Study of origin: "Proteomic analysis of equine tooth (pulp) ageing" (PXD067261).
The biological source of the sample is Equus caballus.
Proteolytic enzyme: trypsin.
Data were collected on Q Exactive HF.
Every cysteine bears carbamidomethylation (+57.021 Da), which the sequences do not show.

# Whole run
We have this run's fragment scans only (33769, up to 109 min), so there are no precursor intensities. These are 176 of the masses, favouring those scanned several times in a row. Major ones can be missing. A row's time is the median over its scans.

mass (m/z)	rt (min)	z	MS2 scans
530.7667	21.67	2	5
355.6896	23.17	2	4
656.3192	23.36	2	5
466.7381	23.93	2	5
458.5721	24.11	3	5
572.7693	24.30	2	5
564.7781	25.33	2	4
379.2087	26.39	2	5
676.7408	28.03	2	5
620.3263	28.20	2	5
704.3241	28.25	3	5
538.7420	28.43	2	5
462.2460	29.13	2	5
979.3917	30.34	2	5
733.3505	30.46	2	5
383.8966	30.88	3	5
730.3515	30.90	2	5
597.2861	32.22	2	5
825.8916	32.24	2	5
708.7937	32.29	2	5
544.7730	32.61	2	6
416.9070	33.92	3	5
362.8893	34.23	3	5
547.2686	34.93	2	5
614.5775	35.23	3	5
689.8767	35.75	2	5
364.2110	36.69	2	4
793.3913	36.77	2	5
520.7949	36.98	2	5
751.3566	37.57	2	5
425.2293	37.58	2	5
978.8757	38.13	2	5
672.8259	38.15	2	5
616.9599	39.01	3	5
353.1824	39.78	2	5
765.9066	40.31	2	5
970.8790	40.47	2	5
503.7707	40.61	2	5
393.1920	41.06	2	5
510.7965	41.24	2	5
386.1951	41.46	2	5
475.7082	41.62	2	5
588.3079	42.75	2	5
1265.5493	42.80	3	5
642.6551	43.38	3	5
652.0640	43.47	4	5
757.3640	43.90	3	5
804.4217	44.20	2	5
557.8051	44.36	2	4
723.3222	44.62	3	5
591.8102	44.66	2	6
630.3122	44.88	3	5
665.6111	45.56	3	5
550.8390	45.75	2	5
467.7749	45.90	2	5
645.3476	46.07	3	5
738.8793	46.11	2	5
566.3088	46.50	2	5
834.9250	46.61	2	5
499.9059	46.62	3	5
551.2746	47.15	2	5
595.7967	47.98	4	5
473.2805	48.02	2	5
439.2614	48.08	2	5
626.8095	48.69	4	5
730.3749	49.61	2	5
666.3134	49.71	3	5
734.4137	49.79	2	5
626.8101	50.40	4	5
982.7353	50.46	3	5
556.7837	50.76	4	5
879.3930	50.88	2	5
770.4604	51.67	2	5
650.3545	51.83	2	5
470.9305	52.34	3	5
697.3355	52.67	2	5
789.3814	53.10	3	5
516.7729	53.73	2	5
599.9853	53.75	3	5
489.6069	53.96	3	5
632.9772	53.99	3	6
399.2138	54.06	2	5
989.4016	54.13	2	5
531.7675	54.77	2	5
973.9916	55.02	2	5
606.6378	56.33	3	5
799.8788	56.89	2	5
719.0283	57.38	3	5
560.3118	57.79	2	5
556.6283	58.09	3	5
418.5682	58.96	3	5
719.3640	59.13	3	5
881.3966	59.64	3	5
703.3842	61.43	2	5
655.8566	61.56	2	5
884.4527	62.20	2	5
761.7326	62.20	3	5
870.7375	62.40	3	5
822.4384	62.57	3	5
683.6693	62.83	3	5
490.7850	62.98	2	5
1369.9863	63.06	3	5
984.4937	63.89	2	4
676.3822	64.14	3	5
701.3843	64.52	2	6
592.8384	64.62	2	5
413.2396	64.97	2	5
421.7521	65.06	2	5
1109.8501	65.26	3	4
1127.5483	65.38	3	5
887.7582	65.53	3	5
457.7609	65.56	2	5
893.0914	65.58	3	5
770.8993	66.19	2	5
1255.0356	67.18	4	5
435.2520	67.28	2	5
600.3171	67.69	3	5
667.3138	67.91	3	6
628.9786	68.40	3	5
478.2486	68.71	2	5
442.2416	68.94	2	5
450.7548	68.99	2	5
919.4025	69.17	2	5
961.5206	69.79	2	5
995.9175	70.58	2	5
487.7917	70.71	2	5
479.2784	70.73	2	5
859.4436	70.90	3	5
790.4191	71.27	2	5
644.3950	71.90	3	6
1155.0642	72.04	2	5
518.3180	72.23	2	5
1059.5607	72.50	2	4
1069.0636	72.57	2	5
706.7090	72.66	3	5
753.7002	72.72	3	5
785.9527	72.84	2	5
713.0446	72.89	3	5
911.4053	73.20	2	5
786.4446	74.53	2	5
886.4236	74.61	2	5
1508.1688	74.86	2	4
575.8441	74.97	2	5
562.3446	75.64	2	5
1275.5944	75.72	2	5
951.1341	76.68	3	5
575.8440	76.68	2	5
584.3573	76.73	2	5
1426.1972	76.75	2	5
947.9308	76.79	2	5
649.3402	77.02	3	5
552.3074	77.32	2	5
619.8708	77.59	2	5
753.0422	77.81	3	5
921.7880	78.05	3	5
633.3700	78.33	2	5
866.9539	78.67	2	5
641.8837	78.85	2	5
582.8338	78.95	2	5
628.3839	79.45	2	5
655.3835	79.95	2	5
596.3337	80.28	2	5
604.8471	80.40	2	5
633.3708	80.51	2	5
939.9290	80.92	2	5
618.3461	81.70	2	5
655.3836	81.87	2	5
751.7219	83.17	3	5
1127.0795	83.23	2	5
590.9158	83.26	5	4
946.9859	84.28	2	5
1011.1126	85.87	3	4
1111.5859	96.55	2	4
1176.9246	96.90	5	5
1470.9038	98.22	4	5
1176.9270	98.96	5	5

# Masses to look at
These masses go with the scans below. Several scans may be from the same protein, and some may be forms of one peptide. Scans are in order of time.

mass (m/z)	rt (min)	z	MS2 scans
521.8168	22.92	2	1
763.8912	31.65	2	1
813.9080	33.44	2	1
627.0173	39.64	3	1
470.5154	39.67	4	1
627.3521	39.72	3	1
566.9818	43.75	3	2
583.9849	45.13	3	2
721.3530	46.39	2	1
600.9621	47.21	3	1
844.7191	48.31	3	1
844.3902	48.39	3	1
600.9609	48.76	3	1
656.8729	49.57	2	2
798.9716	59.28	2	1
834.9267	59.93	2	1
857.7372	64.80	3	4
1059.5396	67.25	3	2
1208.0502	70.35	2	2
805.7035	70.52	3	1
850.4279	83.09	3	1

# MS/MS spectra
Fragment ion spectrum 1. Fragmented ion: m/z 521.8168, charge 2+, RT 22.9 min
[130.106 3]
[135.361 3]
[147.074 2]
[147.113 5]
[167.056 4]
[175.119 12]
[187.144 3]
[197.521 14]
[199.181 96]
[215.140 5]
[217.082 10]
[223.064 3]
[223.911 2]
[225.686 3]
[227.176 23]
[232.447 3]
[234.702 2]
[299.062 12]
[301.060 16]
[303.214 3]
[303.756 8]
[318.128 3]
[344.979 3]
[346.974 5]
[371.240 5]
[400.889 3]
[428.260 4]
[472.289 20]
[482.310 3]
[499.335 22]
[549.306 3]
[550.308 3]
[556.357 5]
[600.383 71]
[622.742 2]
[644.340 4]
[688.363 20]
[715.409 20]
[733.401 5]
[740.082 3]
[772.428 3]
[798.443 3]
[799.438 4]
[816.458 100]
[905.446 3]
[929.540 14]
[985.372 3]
Sequence: IITDTPVRK, confident
From: a variant or close relative of Periostin (POSTN, F6Y0G5)
Fragment ions:
| m/z | ion |
|---|---|
| 147.113 | y1 |
| 187.144 | int. IT-CO |
| 199.181 | a2 |
| 215.140 | int. IT |
| 217.082 | int. TD |
| 227.176 | b2 |
| 303.214 | y2 |
| 318.128 | int. TDT |
| 482.310 | y4-NH3 |
| 499.335 | y4 |
| 600.383 | y5 |
| 715.409 | y6 |
| 798.443 | y7-H2O |
| 799.438 | y7-NH3 |
| 816.458 | y7 |
| 929.540 | y8 |

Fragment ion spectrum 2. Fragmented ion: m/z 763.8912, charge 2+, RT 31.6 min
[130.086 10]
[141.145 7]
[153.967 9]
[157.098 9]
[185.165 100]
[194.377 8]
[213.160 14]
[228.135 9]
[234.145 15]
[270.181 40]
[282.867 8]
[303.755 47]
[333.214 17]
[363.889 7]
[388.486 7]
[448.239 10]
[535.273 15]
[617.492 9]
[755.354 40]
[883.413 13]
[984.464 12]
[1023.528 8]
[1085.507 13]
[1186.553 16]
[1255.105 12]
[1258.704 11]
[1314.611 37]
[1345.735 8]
Sequence: IVGATTTQGYSDVSK, confident
From: Periostin (POSTN, F6Y0G5)
Fragment ions:
| m/z | ion |
|---|---|
| 130.086 | y1-NH3 |
| 157.098 | int. VG |
| 185.165 | a2 |
| 213.160 | b2 |
| 228.135 | int. VGA |
| 234.145 | y2 |
| 270.181 | b3 |
| 333.214 | y3 |
| 448.239 | y4 |
| 535.273 | y5 |
| 755.354 | y7 |
| 883.413 | y8 |
| 984.464 | y9 |
| 1085.507 | y10 |
| 1186.553 | y11 |
| 1314.611 | y13 |

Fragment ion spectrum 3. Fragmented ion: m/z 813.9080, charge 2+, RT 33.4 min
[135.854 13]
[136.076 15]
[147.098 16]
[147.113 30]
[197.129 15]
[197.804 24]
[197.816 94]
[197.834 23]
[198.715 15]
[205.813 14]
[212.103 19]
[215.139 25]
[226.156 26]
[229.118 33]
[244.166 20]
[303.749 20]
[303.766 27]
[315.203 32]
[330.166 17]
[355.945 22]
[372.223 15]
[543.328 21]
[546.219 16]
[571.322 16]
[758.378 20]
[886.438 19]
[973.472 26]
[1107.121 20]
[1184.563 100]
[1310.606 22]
Sequence: LDITPNSGATGNNAGPK, confident
From: N-myc downstream regulated 1 (NDRG1, A0A9L0S6M1)
Fragment ions:
| m/z | ion |
|---|---|
| 147.113 | y1 |
| 226.156 | y2-H2O |
| 229.118 | b2 |
| 244.166 | y2 |
| 330.166 | int. DIT |
| 372.223 | y4 |
| 758.378 | y8 |
| 886.438 | y10 |
| 973.472 | y11 |
| 1184.563 | y13 |

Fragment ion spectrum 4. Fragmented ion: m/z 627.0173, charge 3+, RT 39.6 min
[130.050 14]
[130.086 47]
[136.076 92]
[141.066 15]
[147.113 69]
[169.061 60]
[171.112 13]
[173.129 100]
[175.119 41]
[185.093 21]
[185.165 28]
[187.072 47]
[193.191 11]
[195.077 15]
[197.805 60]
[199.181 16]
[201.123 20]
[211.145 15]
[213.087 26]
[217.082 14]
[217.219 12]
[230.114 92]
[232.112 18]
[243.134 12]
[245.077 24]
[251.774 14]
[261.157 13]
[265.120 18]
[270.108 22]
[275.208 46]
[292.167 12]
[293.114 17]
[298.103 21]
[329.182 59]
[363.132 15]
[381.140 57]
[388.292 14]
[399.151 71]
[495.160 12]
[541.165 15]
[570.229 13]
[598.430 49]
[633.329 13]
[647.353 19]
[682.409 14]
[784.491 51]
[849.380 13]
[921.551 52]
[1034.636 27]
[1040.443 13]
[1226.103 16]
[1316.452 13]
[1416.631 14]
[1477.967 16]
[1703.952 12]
Sequence: EGETVTQVIHGEPIIKK at M+1, confident
From: Periostin (POSTN, F6Y0G5)
Fragment ions:
| m/z | ion |
|---|---|
| 130.086 | y1-NH3 |
| 147.113 | y1 |
| 169.061 | b2-H2O |
| 187.072 | b2 |
| 275.208 | y2 |
| 298.103 | b3-H2O |
| 329.182 | int. VTQ |
| 388.292 | y3 |
| 399.151 | b4-H2O |
| 598.430 | y5 |
| 784.491 | y7 |
| 921.551 | y8 |
| 1034.636 | y9 |

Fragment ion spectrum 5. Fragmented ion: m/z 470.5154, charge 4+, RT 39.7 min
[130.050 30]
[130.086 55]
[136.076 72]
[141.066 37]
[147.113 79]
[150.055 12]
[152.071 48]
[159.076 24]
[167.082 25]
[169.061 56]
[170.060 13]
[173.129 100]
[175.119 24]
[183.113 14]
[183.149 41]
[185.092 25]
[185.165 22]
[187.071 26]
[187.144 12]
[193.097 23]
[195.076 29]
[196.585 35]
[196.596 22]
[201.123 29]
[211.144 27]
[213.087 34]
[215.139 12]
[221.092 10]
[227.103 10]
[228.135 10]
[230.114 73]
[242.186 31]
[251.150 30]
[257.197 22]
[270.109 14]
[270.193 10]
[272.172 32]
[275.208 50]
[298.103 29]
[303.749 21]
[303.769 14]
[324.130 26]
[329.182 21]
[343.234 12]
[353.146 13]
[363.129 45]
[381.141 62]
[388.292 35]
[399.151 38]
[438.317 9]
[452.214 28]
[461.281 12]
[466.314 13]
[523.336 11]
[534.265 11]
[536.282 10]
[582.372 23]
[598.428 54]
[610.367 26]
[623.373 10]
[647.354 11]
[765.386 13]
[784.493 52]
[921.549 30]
Sequence: EGETVTQVIHGEPIIKK at M+1, probable
From: Periostin (POSTN, F6Y0G5)
Fragment ions:
| m/z | ion |
|---|---|
| 130.086 | y1-NH3 |
| 147.113 | y1 |
| 159.076 | a2 |
| 169.061 | b2-H2O |
| 187.071 | b2 |
| 257.197 | y2-H2O |
| 275.208 | y2 |
| 298.103 | b3-H2O |
| 324.130 | int. HGE |
| 329.182 | int. VTQ |
| 388.292 | y3 |
| 399.151 | b4-H2O |
| 461.281 | y8^2 |
| 598.428 | y5 |
| 784.493 | y7 |
| 921.549 | y8 |

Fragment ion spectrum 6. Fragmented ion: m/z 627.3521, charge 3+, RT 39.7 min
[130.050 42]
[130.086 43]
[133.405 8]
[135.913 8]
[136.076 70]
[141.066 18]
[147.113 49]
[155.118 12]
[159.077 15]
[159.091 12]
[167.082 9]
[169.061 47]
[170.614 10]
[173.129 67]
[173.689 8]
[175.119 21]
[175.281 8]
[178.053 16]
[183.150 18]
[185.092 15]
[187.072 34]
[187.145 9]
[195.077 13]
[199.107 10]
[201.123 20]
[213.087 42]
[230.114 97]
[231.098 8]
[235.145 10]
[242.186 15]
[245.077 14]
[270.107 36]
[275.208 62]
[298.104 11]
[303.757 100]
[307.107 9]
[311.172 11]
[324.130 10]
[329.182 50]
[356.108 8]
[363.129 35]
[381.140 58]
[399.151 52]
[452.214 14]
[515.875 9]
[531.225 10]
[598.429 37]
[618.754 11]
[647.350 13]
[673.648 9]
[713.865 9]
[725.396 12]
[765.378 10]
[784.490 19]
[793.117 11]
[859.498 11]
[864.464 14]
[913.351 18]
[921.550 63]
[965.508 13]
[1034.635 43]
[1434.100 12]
Sequence: EGETVTQVIHGEPIIKK at M+2, probable
From: Periostin (POSTN, F6Y0G5)
Fragment ions:
| m/z | ion |
|---|---|
| 130.086 | y1-NH3 |
| 147.113 | y1 |
| 159.077 | a2 |
| 169.061 | b2-H2O |
| 187.072 | b2 |
| 275.208 | y2 |
| 298.104 | b3-H2O |
| 311.172 | int. VTQ-H2O |
| 324.130 | int. HGE |
| 329.182 | int. VTQ |
| 399.151 | b4-H2O |
| 598.429 | y5 |
| 784.490 | y7 |
| 921.550 | y8 |
| 1034.635 | y9 |

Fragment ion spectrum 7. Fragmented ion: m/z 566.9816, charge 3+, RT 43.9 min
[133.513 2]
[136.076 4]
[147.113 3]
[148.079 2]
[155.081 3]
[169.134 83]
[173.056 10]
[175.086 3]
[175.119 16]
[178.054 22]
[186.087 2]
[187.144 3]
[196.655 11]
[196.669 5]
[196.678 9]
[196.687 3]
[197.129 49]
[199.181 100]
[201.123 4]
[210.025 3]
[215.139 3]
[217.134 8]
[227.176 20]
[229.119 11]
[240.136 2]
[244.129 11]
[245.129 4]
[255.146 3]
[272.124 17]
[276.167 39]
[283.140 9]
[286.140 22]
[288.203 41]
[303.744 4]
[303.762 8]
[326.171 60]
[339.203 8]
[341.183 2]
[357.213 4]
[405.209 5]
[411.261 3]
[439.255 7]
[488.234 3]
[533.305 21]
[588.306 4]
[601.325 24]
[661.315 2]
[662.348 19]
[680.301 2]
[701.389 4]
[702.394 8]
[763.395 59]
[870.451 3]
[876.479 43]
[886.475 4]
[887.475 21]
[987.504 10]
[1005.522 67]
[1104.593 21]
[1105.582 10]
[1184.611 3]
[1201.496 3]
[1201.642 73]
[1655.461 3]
Sequence: IIDGVPVEITEKETR, confident
From: Periostin (POSTN, F6Y0G5)
Fragment ions:
| m/z | ion |
|---|---|
| 169.134 | int. VP-CO |
| 173.056 | int. DG |
| 175.119 | y1 |
| 187.144 | int. IT-CO |
| 197.129 | int. VP |
| 199.181 | a2 |
| 201.123 | int. ID-CO |
| 215.139 | int. IT |
| 227.176 | b2 |
| 229.119 | int. ID |
| 272.124 | int. DGV |
| 276.167 | y2 |
| 286.140 | int. IDG |
| 326.171 | int. PVE |
| 405.209 | y3 |
| 439.255 | int. PVEI |
| 488.234 | int. TEKE |
| 533.305 | y4 |
| 601.325 | y10^2 |
| 662.348 | y5 |
| 763.395 | y6 |
| 876.479 | y7 |
| 987.504 | y8-H2O |
| 1005.522 | y8 |
| 1104.593 | y9 |
| 1184.611 | y10-NH3 |
| 1201.642 | y10 |

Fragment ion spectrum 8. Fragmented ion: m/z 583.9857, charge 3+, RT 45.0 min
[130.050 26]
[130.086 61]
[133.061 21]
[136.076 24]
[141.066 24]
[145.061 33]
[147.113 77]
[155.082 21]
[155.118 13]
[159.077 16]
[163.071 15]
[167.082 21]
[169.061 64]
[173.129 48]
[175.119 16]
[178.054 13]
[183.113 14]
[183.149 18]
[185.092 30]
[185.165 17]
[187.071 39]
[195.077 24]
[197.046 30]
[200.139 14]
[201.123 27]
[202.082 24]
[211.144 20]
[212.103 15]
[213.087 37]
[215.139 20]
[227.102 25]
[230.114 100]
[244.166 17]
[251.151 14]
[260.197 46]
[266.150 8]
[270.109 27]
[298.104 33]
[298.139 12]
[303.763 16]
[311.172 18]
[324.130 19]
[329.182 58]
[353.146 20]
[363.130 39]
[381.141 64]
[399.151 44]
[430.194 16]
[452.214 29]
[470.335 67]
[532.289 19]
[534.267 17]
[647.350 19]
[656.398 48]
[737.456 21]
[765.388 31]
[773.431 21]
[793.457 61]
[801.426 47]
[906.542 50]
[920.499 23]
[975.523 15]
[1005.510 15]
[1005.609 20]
Sequence: EGETVTQVIHGEPIIK, confident
From: Periostin (POSTN, F6Y0G5)
Fragment ions:
| m/z | ion |
|---|---|
| 130.086 | y1-NH3 |
| 147.113 | y1 |
| 159.077 | a2 |
| 169.061 | b2-H2O |
| 187.071 | b2 |
| 260.197 | y2 |
| 298.104 | b3-H2O |
| 311.172 | int. VTQ-H2O |
| 324.130 | int. HGE |
| 329.182 | int. VTQ |
| 399.151 | b4-H2O |
| 470.335 | y4 |
| 656.398 | y6 |
| 773.431 | y14-H2O^2 |
| 793.457 | y7 |
| 906.542 | y8 |
| 1005.609 | y9 |

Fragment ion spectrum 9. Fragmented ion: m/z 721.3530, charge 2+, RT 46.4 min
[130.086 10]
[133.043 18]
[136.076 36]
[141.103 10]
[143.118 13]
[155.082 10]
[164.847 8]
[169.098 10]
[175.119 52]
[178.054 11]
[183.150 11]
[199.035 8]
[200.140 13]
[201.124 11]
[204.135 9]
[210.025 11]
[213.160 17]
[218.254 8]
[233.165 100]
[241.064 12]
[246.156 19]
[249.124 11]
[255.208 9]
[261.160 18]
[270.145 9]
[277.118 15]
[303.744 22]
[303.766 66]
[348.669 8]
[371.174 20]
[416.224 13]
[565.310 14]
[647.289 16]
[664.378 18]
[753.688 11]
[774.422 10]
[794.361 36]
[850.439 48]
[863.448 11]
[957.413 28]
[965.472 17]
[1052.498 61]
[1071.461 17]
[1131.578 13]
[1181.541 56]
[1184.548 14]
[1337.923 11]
Sequence: IFESDGEVAGYVR, confident
From: Probable serine carboxypeptidase CPVL (CPVL, F6R5V4)
Fragment ions:
| m/z | ion |
|---|---|
| 136.076 | immonium Y |
| 175.119 | y1 |
| 233.165 | a2 |
| 249.124 | int. FE-CO |
| 261.160 | b2 |
| 277.118 | int. FE |
| 565.310 | y5 |
| 664.378 | y6 |
| 850.439 | y8 |
| 965.472 | y9 |
| 1052.498 | y10 |
| 1181.541 | y11 |

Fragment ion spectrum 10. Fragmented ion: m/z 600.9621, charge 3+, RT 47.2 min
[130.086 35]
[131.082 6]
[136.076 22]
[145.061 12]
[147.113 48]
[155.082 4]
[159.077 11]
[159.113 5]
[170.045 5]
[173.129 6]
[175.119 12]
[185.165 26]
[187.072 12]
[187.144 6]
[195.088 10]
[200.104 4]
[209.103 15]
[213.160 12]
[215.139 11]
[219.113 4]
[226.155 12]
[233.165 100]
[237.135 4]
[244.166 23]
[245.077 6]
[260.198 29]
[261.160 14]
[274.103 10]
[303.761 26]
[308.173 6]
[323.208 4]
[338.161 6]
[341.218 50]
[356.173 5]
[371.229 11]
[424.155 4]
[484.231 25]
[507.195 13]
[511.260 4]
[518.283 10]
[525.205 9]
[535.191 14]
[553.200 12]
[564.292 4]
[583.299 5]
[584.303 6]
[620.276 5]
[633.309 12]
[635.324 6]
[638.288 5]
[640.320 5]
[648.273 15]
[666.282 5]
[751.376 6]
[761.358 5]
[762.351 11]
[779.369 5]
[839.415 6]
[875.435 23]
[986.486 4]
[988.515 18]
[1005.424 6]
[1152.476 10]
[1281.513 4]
Sequence: FIEGGDGHLLEDEEIK, confident
From: Periostin (POSTN, F6Y0G5)
Fragment ions:
| m/z | ion |
|---|---|
| 130.086 | y1-NH3 |
| 147.113 | y1 |
| 233.165 | a2 |
| 260.198 | y2 |
| 261.160 | b2 |
| 308.173 | int. GHL |
| 371.229 | y3-H2O |
| 511.260 | b10-H2O^2 |
| 518.283 | y4 |
| 633.309 | y5 |
| 762.351 | y6 |
| 875.435 | y7 |
| 988.515 | y8 |
Probably co-isolated: HAFAGVGSGESASGEAFHVEKPPK [z=4] - b2 209.103, y2 244.166, y3 341.218, b3 356.173, b5 484.231, b6 583.299, b7 640.320

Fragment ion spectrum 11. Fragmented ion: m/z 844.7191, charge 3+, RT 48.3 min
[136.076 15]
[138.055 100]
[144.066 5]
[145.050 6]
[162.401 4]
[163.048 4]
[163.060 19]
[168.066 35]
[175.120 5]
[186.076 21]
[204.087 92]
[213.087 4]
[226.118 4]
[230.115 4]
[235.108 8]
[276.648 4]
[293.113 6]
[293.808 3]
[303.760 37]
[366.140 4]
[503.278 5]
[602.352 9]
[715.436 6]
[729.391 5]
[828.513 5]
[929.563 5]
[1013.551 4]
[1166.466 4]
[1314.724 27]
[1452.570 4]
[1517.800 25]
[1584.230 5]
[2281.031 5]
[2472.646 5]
Sequence: GVN[+1216.4229]DTLLVNELK at M+1, probable
From: Periostin (POSTN, F6Y0G5)
Fragment ions:
| m/z | ion |
|---|---|
| 138.055 | HexNAc fragment oxonium |
| 144.066 | HexNAc fragment oxonium |
| 168.066 | HexNAc-2H2O oxonium |
| 186.076 | HexNAc-H2O oxonium |
| 204.087 | HexNAc oxonium |
| 366.140 | HexHexNAc oxonium |
| 503.278 | y4 |
| 602.352 | y5 |
| 715.436 | y6 |
| 828.513 | y7 |
| 929.563 | y8 |
| 1314.724 | Y0 |
| 1517.800 | Y1 |

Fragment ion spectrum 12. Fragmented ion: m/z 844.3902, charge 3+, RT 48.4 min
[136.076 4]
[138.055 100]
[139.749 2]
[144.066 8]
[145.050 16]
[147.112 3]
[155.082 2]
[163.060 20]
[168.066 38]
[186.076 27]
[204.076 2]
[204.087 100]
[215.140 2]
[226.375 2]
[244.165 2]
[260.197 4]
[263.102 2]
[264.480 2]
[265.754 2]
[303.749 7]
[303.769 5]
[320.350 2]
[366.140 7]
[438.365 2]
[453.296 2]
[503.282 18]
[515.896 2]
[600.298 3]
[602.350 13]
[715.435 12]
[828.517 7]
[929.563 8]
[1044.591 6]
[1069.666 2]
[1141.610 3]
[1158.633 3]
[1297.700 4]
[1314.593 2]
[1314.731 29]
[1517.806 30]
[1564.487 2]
Sequence: GVN[+1216.4229]DTLLVNELK, probable
From: Periostin (POSTN, F6Y0G5)
Fragment ions:
| m/z | ion |
|---|---|
| 138.055 | HexNAc fragment oxonium |
| 144.066 | HexNAc fragment oxonium |
| 147.112 | y1 |
| 168.066 | HexNAc-2H2O oxonium |
| 186.076 | HexNAc-H2O oxonium |
| 204.087 | HexNAc oxonium |
| 215.140 | int. TL |
| 260.197 | y2 |
| 366.140 | HexHexNAc oxonium |
| 503.282 | y4 |
| 600.298 | b6 |
| 602.350 | y5 |
| 715.435 | y6 |
| 828.517 | y7 |
| 929.563 | y8 |
| 1044.591 | y9 |
| 1141.610 | y10-NH3 |
| 1158.633 | y10 |
| 1314.731 | Y0 |
| 1517.806 | Y1 |

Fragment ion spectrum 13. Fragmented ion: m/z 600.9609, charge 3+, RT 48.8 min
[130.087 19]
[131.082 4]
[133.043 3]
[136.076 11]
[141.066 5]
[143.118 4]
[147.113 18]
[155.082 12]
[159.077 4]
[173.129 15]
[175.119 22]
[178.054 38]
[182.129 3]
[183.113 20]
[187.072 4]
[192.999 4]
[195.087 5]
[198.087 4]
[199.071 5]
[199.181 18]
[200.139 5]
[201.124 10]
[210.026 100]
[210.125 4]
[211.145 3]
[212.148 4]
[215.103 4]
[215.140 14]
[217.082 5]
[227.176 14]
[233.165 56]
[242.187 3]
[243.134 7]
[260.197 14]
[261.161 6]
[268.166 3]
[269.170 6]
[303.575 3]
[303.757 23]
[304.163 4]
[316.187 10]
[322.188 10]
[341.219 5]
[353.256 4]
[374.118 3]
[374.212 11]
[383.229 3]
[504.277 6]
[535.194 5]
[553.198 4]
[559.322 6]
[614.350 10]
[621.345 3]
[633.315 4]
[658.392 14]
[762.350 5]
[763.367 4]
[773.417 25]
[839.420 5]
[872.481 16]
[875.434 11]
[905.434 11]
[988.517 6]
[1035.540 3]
Same precursor as scan 10, but 2 min later. The peaks in common include that scan's b2, y1, y2, y5, y6, y7 and y8.
Sequence: FIEGGDGHLLEDEEIK, probable
From: Periostin (POSTN, F6Y0G5)
Fragment ions:
| m/z | ion |
|---|---|
| 130.087 | y1-NH3 |
| 147.113 | y1 |
| 233.165 | a2 |
| 242.187 | y2-H2O |
| 260.197 | y2 |
| 261.161 | b2 |
| 374.118 | int. EDE |
| 633.315 | y5 |
| 762.350 | y6 |
| 875.434 | y7 |
| 988.517 | y8 |

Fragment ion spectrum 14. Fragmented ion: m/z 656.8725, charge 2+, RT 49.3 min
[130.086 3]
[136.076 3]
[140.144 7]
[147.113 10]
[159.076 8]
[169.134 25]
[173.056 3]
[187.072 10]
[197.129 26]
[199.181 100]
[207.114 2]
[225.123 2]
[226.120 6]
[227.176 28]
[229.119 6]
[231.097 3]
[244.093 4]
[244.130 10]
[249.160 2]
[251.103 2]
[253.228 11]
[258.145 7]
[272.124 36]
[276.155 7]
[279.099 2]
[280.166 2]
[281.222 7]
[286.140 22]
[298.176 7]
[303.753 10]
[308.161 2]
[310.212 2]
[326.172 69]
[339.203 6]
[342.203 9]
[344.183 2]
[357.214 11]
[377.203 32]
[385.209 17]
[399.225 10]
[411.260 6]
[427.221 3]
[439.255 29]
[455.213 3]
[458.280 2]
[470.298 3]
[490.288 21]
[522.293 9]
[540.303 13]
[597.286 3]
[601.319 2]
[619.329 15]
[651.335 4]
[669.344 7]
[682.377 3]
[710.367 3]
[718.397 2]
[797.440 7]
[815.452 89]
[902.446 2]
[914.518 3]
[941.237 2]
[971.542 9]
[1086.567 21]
Against scan 7, the neutral mass is about 386.19 Da lighter. Recurring here: scan 7's b2. Moved by the same mass: scan 7's y4 to 147.113 (y1 here), y5 to 276.155 (y2 here), y6 to 377.203 (y3 here), y7 to 490.288 (y4 here), y8 to 619.329 (y5 here).
Sequence: IIDGVPVEITEK, confident
From: Periostin (POSTN, F6Y0G5)
Fragment ions:
| m/z | ion |
|---|---|
| 130.086 | y1-NH3 |
| 147.113 | y1 |
| 169.134 | int. VP-CO |
| 173.056 | int. DG |
| 197.129 | int. VP |
| 199.181 | a2 |
| 227.176 | b2 |
| 229.119 | int. ID |
| 231.097 | int. TE |
| 258.145 | y2-H2O |
| 272.124 | int. DGV |
| 276.155 | y2 |
| 286.140 | int. IDG |
| 308.161 | int. PVE-H2O |
| 326.172 | int. PVE |
| 342.203 | b3 |
| 344.183 | int. EIT |
| 377.203 | y3 |
| 385.209 | int. IDGV |
| 399.225 | b4 |
| 439.255 | int. PVEI |
| 490.288 | y4 |
| 540.303 | int. PVEIT |
| 601.319 | y5-H2O |
| 619.329 | y5 |
| 669.344 | int. PVEITE |
| 718.397 | y6 |
| 797.440 | y7-H2O |
| 815.452 | y7 |
| 914.518 | y8 |
| 971.542 | y9 |
| 1086.567 | y10 |

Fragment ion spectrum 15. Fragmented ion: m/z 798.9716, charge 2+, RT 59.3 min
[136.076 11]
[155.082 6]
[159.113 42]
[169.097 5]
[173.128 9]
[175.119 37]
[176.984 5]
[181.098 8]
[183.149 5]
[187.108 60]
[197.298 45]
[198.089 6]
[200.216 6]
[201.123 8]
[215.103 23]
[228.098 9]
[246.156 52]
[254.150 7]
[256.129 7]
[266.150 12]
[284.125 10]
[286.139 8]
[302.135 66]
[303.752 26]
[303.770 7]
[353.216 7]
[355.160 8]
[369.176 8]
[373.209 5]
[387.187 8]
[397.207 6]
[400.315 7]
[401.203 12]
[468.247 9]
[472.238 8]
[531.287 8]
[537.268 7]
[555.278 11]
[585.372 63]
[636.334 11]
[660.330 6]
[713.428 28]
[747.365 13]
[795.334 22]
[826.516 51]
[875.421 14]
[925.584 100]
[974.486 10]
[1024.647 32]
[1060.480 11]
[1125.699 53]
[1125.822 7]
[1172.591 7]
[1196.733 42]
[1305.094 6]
Sequence: SVDVATVVIQPTVLR, confident
From: Prostaglandin F2 receptor negative regulator (PTGFRN, A0A3Q2H196)
Fragment ions:
| m/z | ion |
|---|---|
| 159.113 | a2 |
| 169.097 | b2-H2O |
| 173.128 | int. TV-CO |
| 175.119 | y1 |
| 187.108 | b2 |
| 201.123 | int. TV |
| 215.103 | int. VD |
| 284.125 | b3-H2O |
| 286.139 | int. DVA |
| 302.135 | b3 |
| 373.209 | a4 |
| 387.187 | int. DVAT |
| 401.203 | b4 |
| 472.238 | b5 |
| 555.278 | b6-H2O |
| 585.372 | y5 |
| 713.428 | y6 |
| 826.516 | y7 |
| 925.584 | y8 |
| 1024.647 | y9 |
| 1125.699 | y10 |
| 1196.733 | y11 |

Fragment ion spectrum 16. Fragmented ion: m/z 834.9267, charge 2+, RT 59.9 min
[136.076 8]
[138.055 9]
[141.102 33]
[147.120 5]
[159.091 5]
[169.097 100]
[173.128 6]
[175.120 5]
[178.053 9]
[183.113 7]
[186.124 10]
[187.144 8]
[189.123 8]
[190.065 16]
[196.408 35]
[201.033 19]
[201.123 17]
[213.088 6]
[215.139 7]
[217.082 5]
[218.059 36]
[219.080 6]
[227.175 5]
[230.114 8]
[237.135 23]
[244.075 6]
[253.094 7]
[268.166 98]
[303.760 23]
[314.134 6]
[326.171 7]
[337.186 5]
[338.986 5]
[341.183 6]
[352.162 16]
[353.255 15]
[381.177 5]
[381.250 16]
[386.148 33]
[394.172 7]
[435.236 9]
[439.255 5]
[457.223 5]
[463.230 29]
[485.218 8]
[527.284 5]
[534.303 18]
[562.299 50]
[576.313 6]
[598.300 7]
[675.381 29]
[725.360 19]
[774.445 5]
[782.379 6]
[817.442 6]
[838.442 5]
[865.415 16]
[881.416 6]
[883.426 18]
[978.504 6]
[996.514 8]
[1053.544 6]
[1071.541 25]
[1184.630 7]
Sequence: GCPAVLPIDHVYGTLG, likely
From: Periostin (POSTN, F6Y0G5), if the peptide is right
Fragment ions:
| m/z | ion |
|---|---|
| 136.076 | immonium Y |
| 189.123 | y2 |
| 190.065 | a2 |
| 218.059 | b2 |
| 386.148 | b4 |
| 457.223 | a5 |
| 485.218 | b5 |
| 598.300 | b6 |
| 1053.544 | y10-H2O |
| 1071.541 | y10 |
| 1184.630 | y11 |

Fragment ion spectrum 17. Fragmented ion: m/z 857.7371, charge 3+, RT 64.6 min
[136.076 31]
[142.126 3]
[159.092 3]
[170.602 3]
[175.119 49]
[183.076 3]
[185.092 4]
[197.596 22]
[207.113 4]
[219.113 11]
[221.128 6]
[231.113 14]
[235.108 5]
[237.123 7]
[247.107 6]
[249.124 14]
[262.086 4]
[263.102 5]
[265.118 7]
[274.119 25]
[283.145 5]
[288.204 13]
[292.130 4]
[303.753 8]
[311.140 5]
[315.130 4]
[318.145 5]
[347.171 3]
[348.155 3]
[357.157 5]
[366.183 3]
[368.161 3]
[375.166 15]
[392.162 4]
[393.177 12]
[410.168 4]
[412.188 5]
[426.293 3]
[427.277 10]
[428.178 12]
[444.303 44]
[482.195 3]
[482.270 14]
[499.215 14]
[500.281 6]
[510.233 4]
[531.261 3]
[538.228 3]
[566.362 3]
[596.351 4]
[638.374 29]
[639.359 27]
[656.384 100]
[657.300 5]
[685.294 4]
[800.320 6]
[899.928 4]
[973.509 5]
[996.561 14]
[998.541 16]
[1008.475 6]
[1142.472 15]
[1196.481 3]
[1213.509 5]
Sequence: GSFTYFAPSNEAWDNLDPDIRR, probable
From: Periostin (POSTN, F6Y0G5)
Fragment ions:
| m/z | ion |
|---|---|
| 136.076 | immonium Y |
| 159.092 | immonium W |
| 175.119 | y1 |
| 185.092 | int. PS |
| 207.113 | int. SF-CO |
| 219.113 | int. FA |
| 221.128 | int. FT-CO |
| 231.113 | int. FT-H2O |
| 235.108 | int. SF |
| 237.123 | int. TY-CO |
| 247.107 | int. TY-H2O |
| 249.124 | int. FT |
| 265.118 | int. TY |
| 274.119 | b3-H2O |
| 283.145 | int. YF-CO |
| 292.130 | b3 |
| 311.140 | int. YF |
| 315.130 | int. NEA |
| 375.166 | b4-H2O |
| 393.177 | b4 |
| 412.188 | int. FTY |
| 426.293 | y3-H2O |
| 427.277 | y3-NH3 |
| 428.178 | int. PSNE |
| 444.303 | y3 |
| 482.270 | int. PDIR |
| 499.215 | int. PSNEA |
| 538.228 | b5-H2O |
| 638.374 | y5-H2O |
| 639.359 | y5-NH3 |
| 656.384 | y5 |
| 685.294 | b6-H2O |
| 998.541 | y8 |
| 1008.475 | y17^2 |

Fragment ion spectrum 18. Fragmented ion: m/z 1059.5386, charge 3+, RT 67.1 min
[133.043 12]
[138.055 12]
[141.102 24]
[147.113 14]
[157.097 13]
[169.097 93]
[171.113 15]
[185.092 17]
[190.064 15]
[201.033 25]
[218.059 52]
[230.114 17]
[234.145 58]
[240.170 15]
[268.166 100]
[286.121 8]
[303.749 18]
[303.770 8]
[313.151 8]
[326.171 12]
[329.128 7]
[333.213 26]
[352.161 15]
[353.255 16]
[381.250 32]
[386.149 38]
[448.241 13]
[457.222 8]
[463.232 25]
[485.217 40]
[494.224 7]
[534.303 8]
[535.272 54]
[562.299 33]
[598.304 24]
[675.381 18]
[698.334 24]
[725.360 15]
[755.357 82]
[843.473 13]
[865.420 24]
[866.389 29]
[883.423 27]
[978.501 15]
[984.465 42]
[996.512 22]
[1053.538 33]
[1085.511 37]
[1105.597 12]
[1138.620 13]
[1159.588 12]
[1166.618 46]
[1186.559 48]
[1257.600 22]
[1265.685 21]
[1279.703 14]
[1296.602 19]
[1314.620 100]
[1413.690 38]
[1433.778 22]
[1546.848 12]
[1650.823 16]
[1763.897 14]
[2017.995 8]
Compared with scan 2, the neutral mass is about 1649.83 Da heavier. Recurring here: scan 2's y4, y5, y7, y8, y9, y10, y11 and y13.
Sequence: GCPAVLPIDHVYGTLGIVGATTTQGYSDVSK, confident
From: Periostin (POSTN, F6Y0G5)
Fragment ions:
| m/z | ion |
|---|---|
| 133.043 | immonium C(cam) |
| 141.102 | int. PA-CO |
| 147.113 | y1 |
| 157.097 | int. VG |
| 169.097 | int. PA |
| 171.113 | int. AV |
| 190.064 | a2 |
| 218.059 | b2 |
| 230.114 | int. TQ |
| 234.145 | y2 |
| 268.166 | int. PAV |
| 326.171 | int. PID |
| 329.128 | int. CPA |
| 333.213 | y3 |
| 352.161 | int. DHV |
| 381.250 | int. PAVL |
| 386.149 | b4 |
| 448.241 | y4 |
| 457.222 | a5 |
| 463.232 | int. PIDH |
| 485.217 | b5 |
| 535.272 | y5 |
| 562.299 | int. PIDHV |
| 598.304 | b6 |
| 698.334 | y6 |
| 725.360 | int. PIDHVY |
| 755.357 | y7 |
| 866.389 | y8-NH3 |
| 883.423 | y8 |
| 984.465 | y9 |
| 1053.538 | precursor-H2O^3 |
| 1085.511 | y10 |
| 1159.588 | b11 |
| 1186.559 | y11 |
| 1257.600 | y12 |
| 1296.602 | y13-H2O |
| 1314.620 | y13 |
| 1413.690 | y14 |
| 1650.823 | b16 |
| 2017.995 | y20 |

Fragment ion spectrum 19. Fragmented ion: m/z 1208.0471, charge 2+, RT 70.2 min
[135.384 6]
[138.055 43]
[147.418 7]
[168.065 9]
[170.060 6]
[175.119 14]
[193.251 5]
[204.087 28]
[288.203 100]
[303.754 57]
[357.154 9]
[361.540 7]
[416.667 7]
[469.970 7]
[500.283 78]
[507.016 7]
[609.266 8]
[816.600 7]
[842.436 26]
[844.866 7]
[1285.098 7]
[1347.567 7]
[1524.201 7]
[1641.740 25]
Compared with scan 17, the neutral mass is about 156.11 Da lighter. Recurring here: scan 17's y1. Shifted by that mass: that scan's y5 to 500.283 (y4 here), y8 to 842.436 (y7 here).
Sequence: GSFTYFAPSNEAWDNLDPDIR, probable
From: Periostin (POSTN, F6Y0G5)
Fragment ions:
| m/z | ion |
|---|---|
| 175.119 | y1 |
| 288.203 | y2 |
| 500.283 | y4 |
| 842.436 | y7 |
| 1641.740 | y14 |

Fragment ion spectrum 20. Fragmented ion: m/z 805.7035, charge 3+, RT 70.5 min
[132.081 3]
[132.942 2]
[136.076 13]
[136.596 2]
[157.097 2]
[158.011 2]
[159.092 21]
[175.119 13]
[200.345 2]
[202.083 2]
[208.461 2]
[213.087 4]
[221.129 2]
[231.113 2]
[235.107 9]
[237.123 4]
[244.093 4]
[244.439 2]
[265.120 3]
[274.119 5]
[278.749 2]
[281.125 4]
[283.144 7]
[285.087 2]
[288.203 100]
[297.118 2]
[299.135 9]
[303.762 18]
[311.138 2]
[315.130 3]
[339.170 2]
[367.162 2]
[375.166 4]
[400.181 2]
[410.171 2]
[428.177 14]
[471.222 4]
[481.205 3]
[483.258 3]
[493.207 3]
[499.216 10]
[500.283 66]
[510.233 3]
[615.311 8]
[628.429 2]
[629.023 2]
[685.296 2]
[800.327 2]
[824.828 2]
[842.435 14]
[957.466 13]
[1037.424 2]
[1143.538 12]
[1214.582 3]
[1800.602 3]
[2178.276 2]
The same neutral mass as scan 19, at another charge and at about the same time. Shared peaks include that scan's y1, y2, y4 and y7.
Sequence: GSFTYFAPSNEAWDNLDPDIR, probable
From: Periostin (POSTN, F6Y0G5)
Fragment ions:
| m/z | ion |
|---|---|
| 136.076 | immonium Y |
| 159.092 | immonium W |
| 175.119 | y1 |
| 202.083 | int. SN |
| 213.087 | int. DP |
| 235.107 | int. SF |
| 237.123 | int. TY-CO |
| 244.093 | int. NE |
| 265.120 | int. TY |
| 274.119 | b3-H2O |
| 281.125 | int. PSN-H2O |
| 283.144 | int. YF-CO |
| 288.203 | y2 |
| 297.118 | int. NEA-H2O |
| 299.135 | int. PSN |
| 311.138 | int. YF |
| 315.130 | int. NEA |
| 375.166 | b4-H2O |
| 428.177 | int. PSNE |
| 483.258 | y4-NH3 |
| 499.216 | int. SFTY |
| 500.283 | y4 |
| 615.311 | y5 |
| 685.296 | b6-H2O |
| 842.435 | y7 |
| 957.466 | y8 |
| 1143.538 | y9 |
| 1214.582 | y10 |

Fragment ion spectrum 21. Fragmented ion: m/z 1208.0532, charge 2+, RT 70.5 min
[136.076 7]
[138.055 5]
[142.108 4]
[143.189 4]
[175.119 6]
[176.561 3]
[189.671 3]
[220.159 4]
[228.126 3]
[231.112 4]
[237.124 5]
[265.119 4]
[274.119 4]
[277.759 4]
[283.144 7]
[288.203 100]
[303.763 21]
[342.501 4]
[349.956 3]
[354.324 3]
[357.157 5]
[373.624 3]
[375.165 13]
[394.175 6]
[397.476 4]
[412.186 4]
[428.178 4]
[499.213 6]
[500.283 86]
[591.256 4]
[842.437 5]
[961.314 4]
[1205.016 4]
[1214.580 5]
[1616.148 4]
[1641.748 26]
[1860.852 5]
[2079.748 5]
Same neutral mass as scan 20, in a different charge state and at about the same time. Recurring here: scan 20's y1, y2, y4, y7 and y10.
Sequence: GSFTYFAPSNEAWDNLDPDIR, probable
From: Periostin (POSTN, F6Y0G5)
Fragment ions:
| m/z | ion |
|---|---|
| 136.076 | immonium Y |
| 175.119 | y1 |
| 237.124 | int. TY-CO |
| 265.119 | int. TY |
| 274.119 | b3-H2O |
| 288.203 | y2 |
| 375.165 | b4-H2O |
| 394.175 | int. FTY-H2O |
| 412.186 | int. FTY |
| 428.178 | int. PSNE |
| 499.213 | int. PSNEA |
| 500.283 | y4 |
| 842.437 | y7 |
| 1214.580 | y10 |
| 1641.748 | y14 |

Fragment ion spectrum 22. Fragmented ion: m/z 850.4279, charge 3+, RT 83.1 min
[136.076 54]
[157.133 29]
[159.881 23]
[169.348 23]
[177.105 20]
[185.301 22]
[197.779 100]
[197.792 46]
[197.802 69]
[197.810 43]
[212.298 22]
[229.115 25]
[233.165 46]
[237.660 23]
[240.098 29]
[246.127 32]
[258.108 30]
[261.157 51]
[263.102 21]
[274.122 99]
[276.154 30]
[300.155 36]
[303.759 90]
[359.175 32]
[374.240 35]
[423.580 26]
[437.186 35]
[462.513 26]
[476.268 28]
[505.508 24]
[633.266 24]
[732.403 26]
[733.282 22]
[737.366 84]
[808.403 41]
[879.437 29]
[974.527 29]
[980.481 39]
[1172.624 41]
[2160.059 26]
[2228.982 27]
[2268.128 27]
Sequence: LFAQLAGDDMEVSPTELMNILNK, possible
From: Calpain small subunit 1 (CAPNS1, A0A3Q2KXP3), if the peptide is right
Fragment ions:
| m/z | ion |
|---|---|
| 233.165 | a2 |
| 261.157 | b2 |
| 374.240 | y3 |
| 732.403 | y6 |
| 974.527 | y8 |
| 1172.624 | y10 |
Probably co-isolated: LCYVALDFEQEMATAASSSSLEK [z=3] - b2 274.122, y2 276.154, b3 437.186, y4 476.268, y7 737.366, y8 808.403, y9 879.437, y10 980.481

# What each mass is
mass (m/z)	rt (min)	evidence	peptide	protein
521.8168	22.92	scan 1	IITDTPVRK	a variant or close relative of POSTN
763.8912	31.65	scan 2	IVGATTTQGYSDVSK	POSTN
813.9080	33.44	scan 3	LDITPNSGATGNNAGPK	NDRG1
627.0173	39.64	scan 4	EGETVTQVIHGEPIIKK at M+1	POSTN
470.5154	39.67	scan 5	EGETVTQVIHGEPIIKK at M+1	POSTN
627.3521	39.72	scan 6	EGETVTQVIHGEPIIKK at M+2	POSTN
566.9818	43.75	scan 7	IIDGVPVEITEKETR	POSTN
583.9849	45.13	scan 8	EGETVTQVIHGEPIIK	POSTN
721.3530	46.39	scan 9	IFESDGEVAGYVR	CPVL
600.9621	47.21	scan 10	FIEGGDGHLLEDEEIK	POSTN
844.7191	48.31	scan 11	GVN[+1216.4229]DTLLVNELK at M+1	POSTN
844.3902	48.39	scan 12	GVN[+1216.4229]DTLLVNELK	POSTN
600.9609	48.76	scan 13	FIEGGDGHLLEDEEIK	POSTN
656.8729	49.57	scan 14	IIDGVPVEITEK	POSTN
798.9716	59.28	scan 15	SVDVATVVIQPTVLR	PTGFRN
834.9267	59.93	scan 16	GCPAVLPIDHVYGTLG (uncertain)	POSTN, if the peptide is right
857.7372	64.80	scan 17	GSFTYFAPSNEAWDNLDPDIRR	POSTN
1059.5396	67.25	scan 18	GCPAVLPIDHVYGTLGIVGATTTQGYSDVSK	POSTN
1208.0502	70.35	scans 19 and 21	GSFTYFAPSNEAWDNLDPDIR	POSTN
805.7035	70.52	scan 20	GSFTYFAPSNEAWDNLDPDIR	POSTN
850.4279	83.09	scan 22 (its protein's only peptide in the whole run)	LFAQLAGDDMEVSPTELMNILNK (uncertain)	CAPNS1, if the peptide is right (rests on one peptide)

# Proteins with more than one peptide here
- Scans 1, 2, 4, 5, 6, 7, 8, 10, 11, 12, 13, 14, 17, 18, 19, 20 and 21: 11 peptides of Periostin (POSTN, F6Y0G5) or of its close relatives. Scan 16 may belong here too.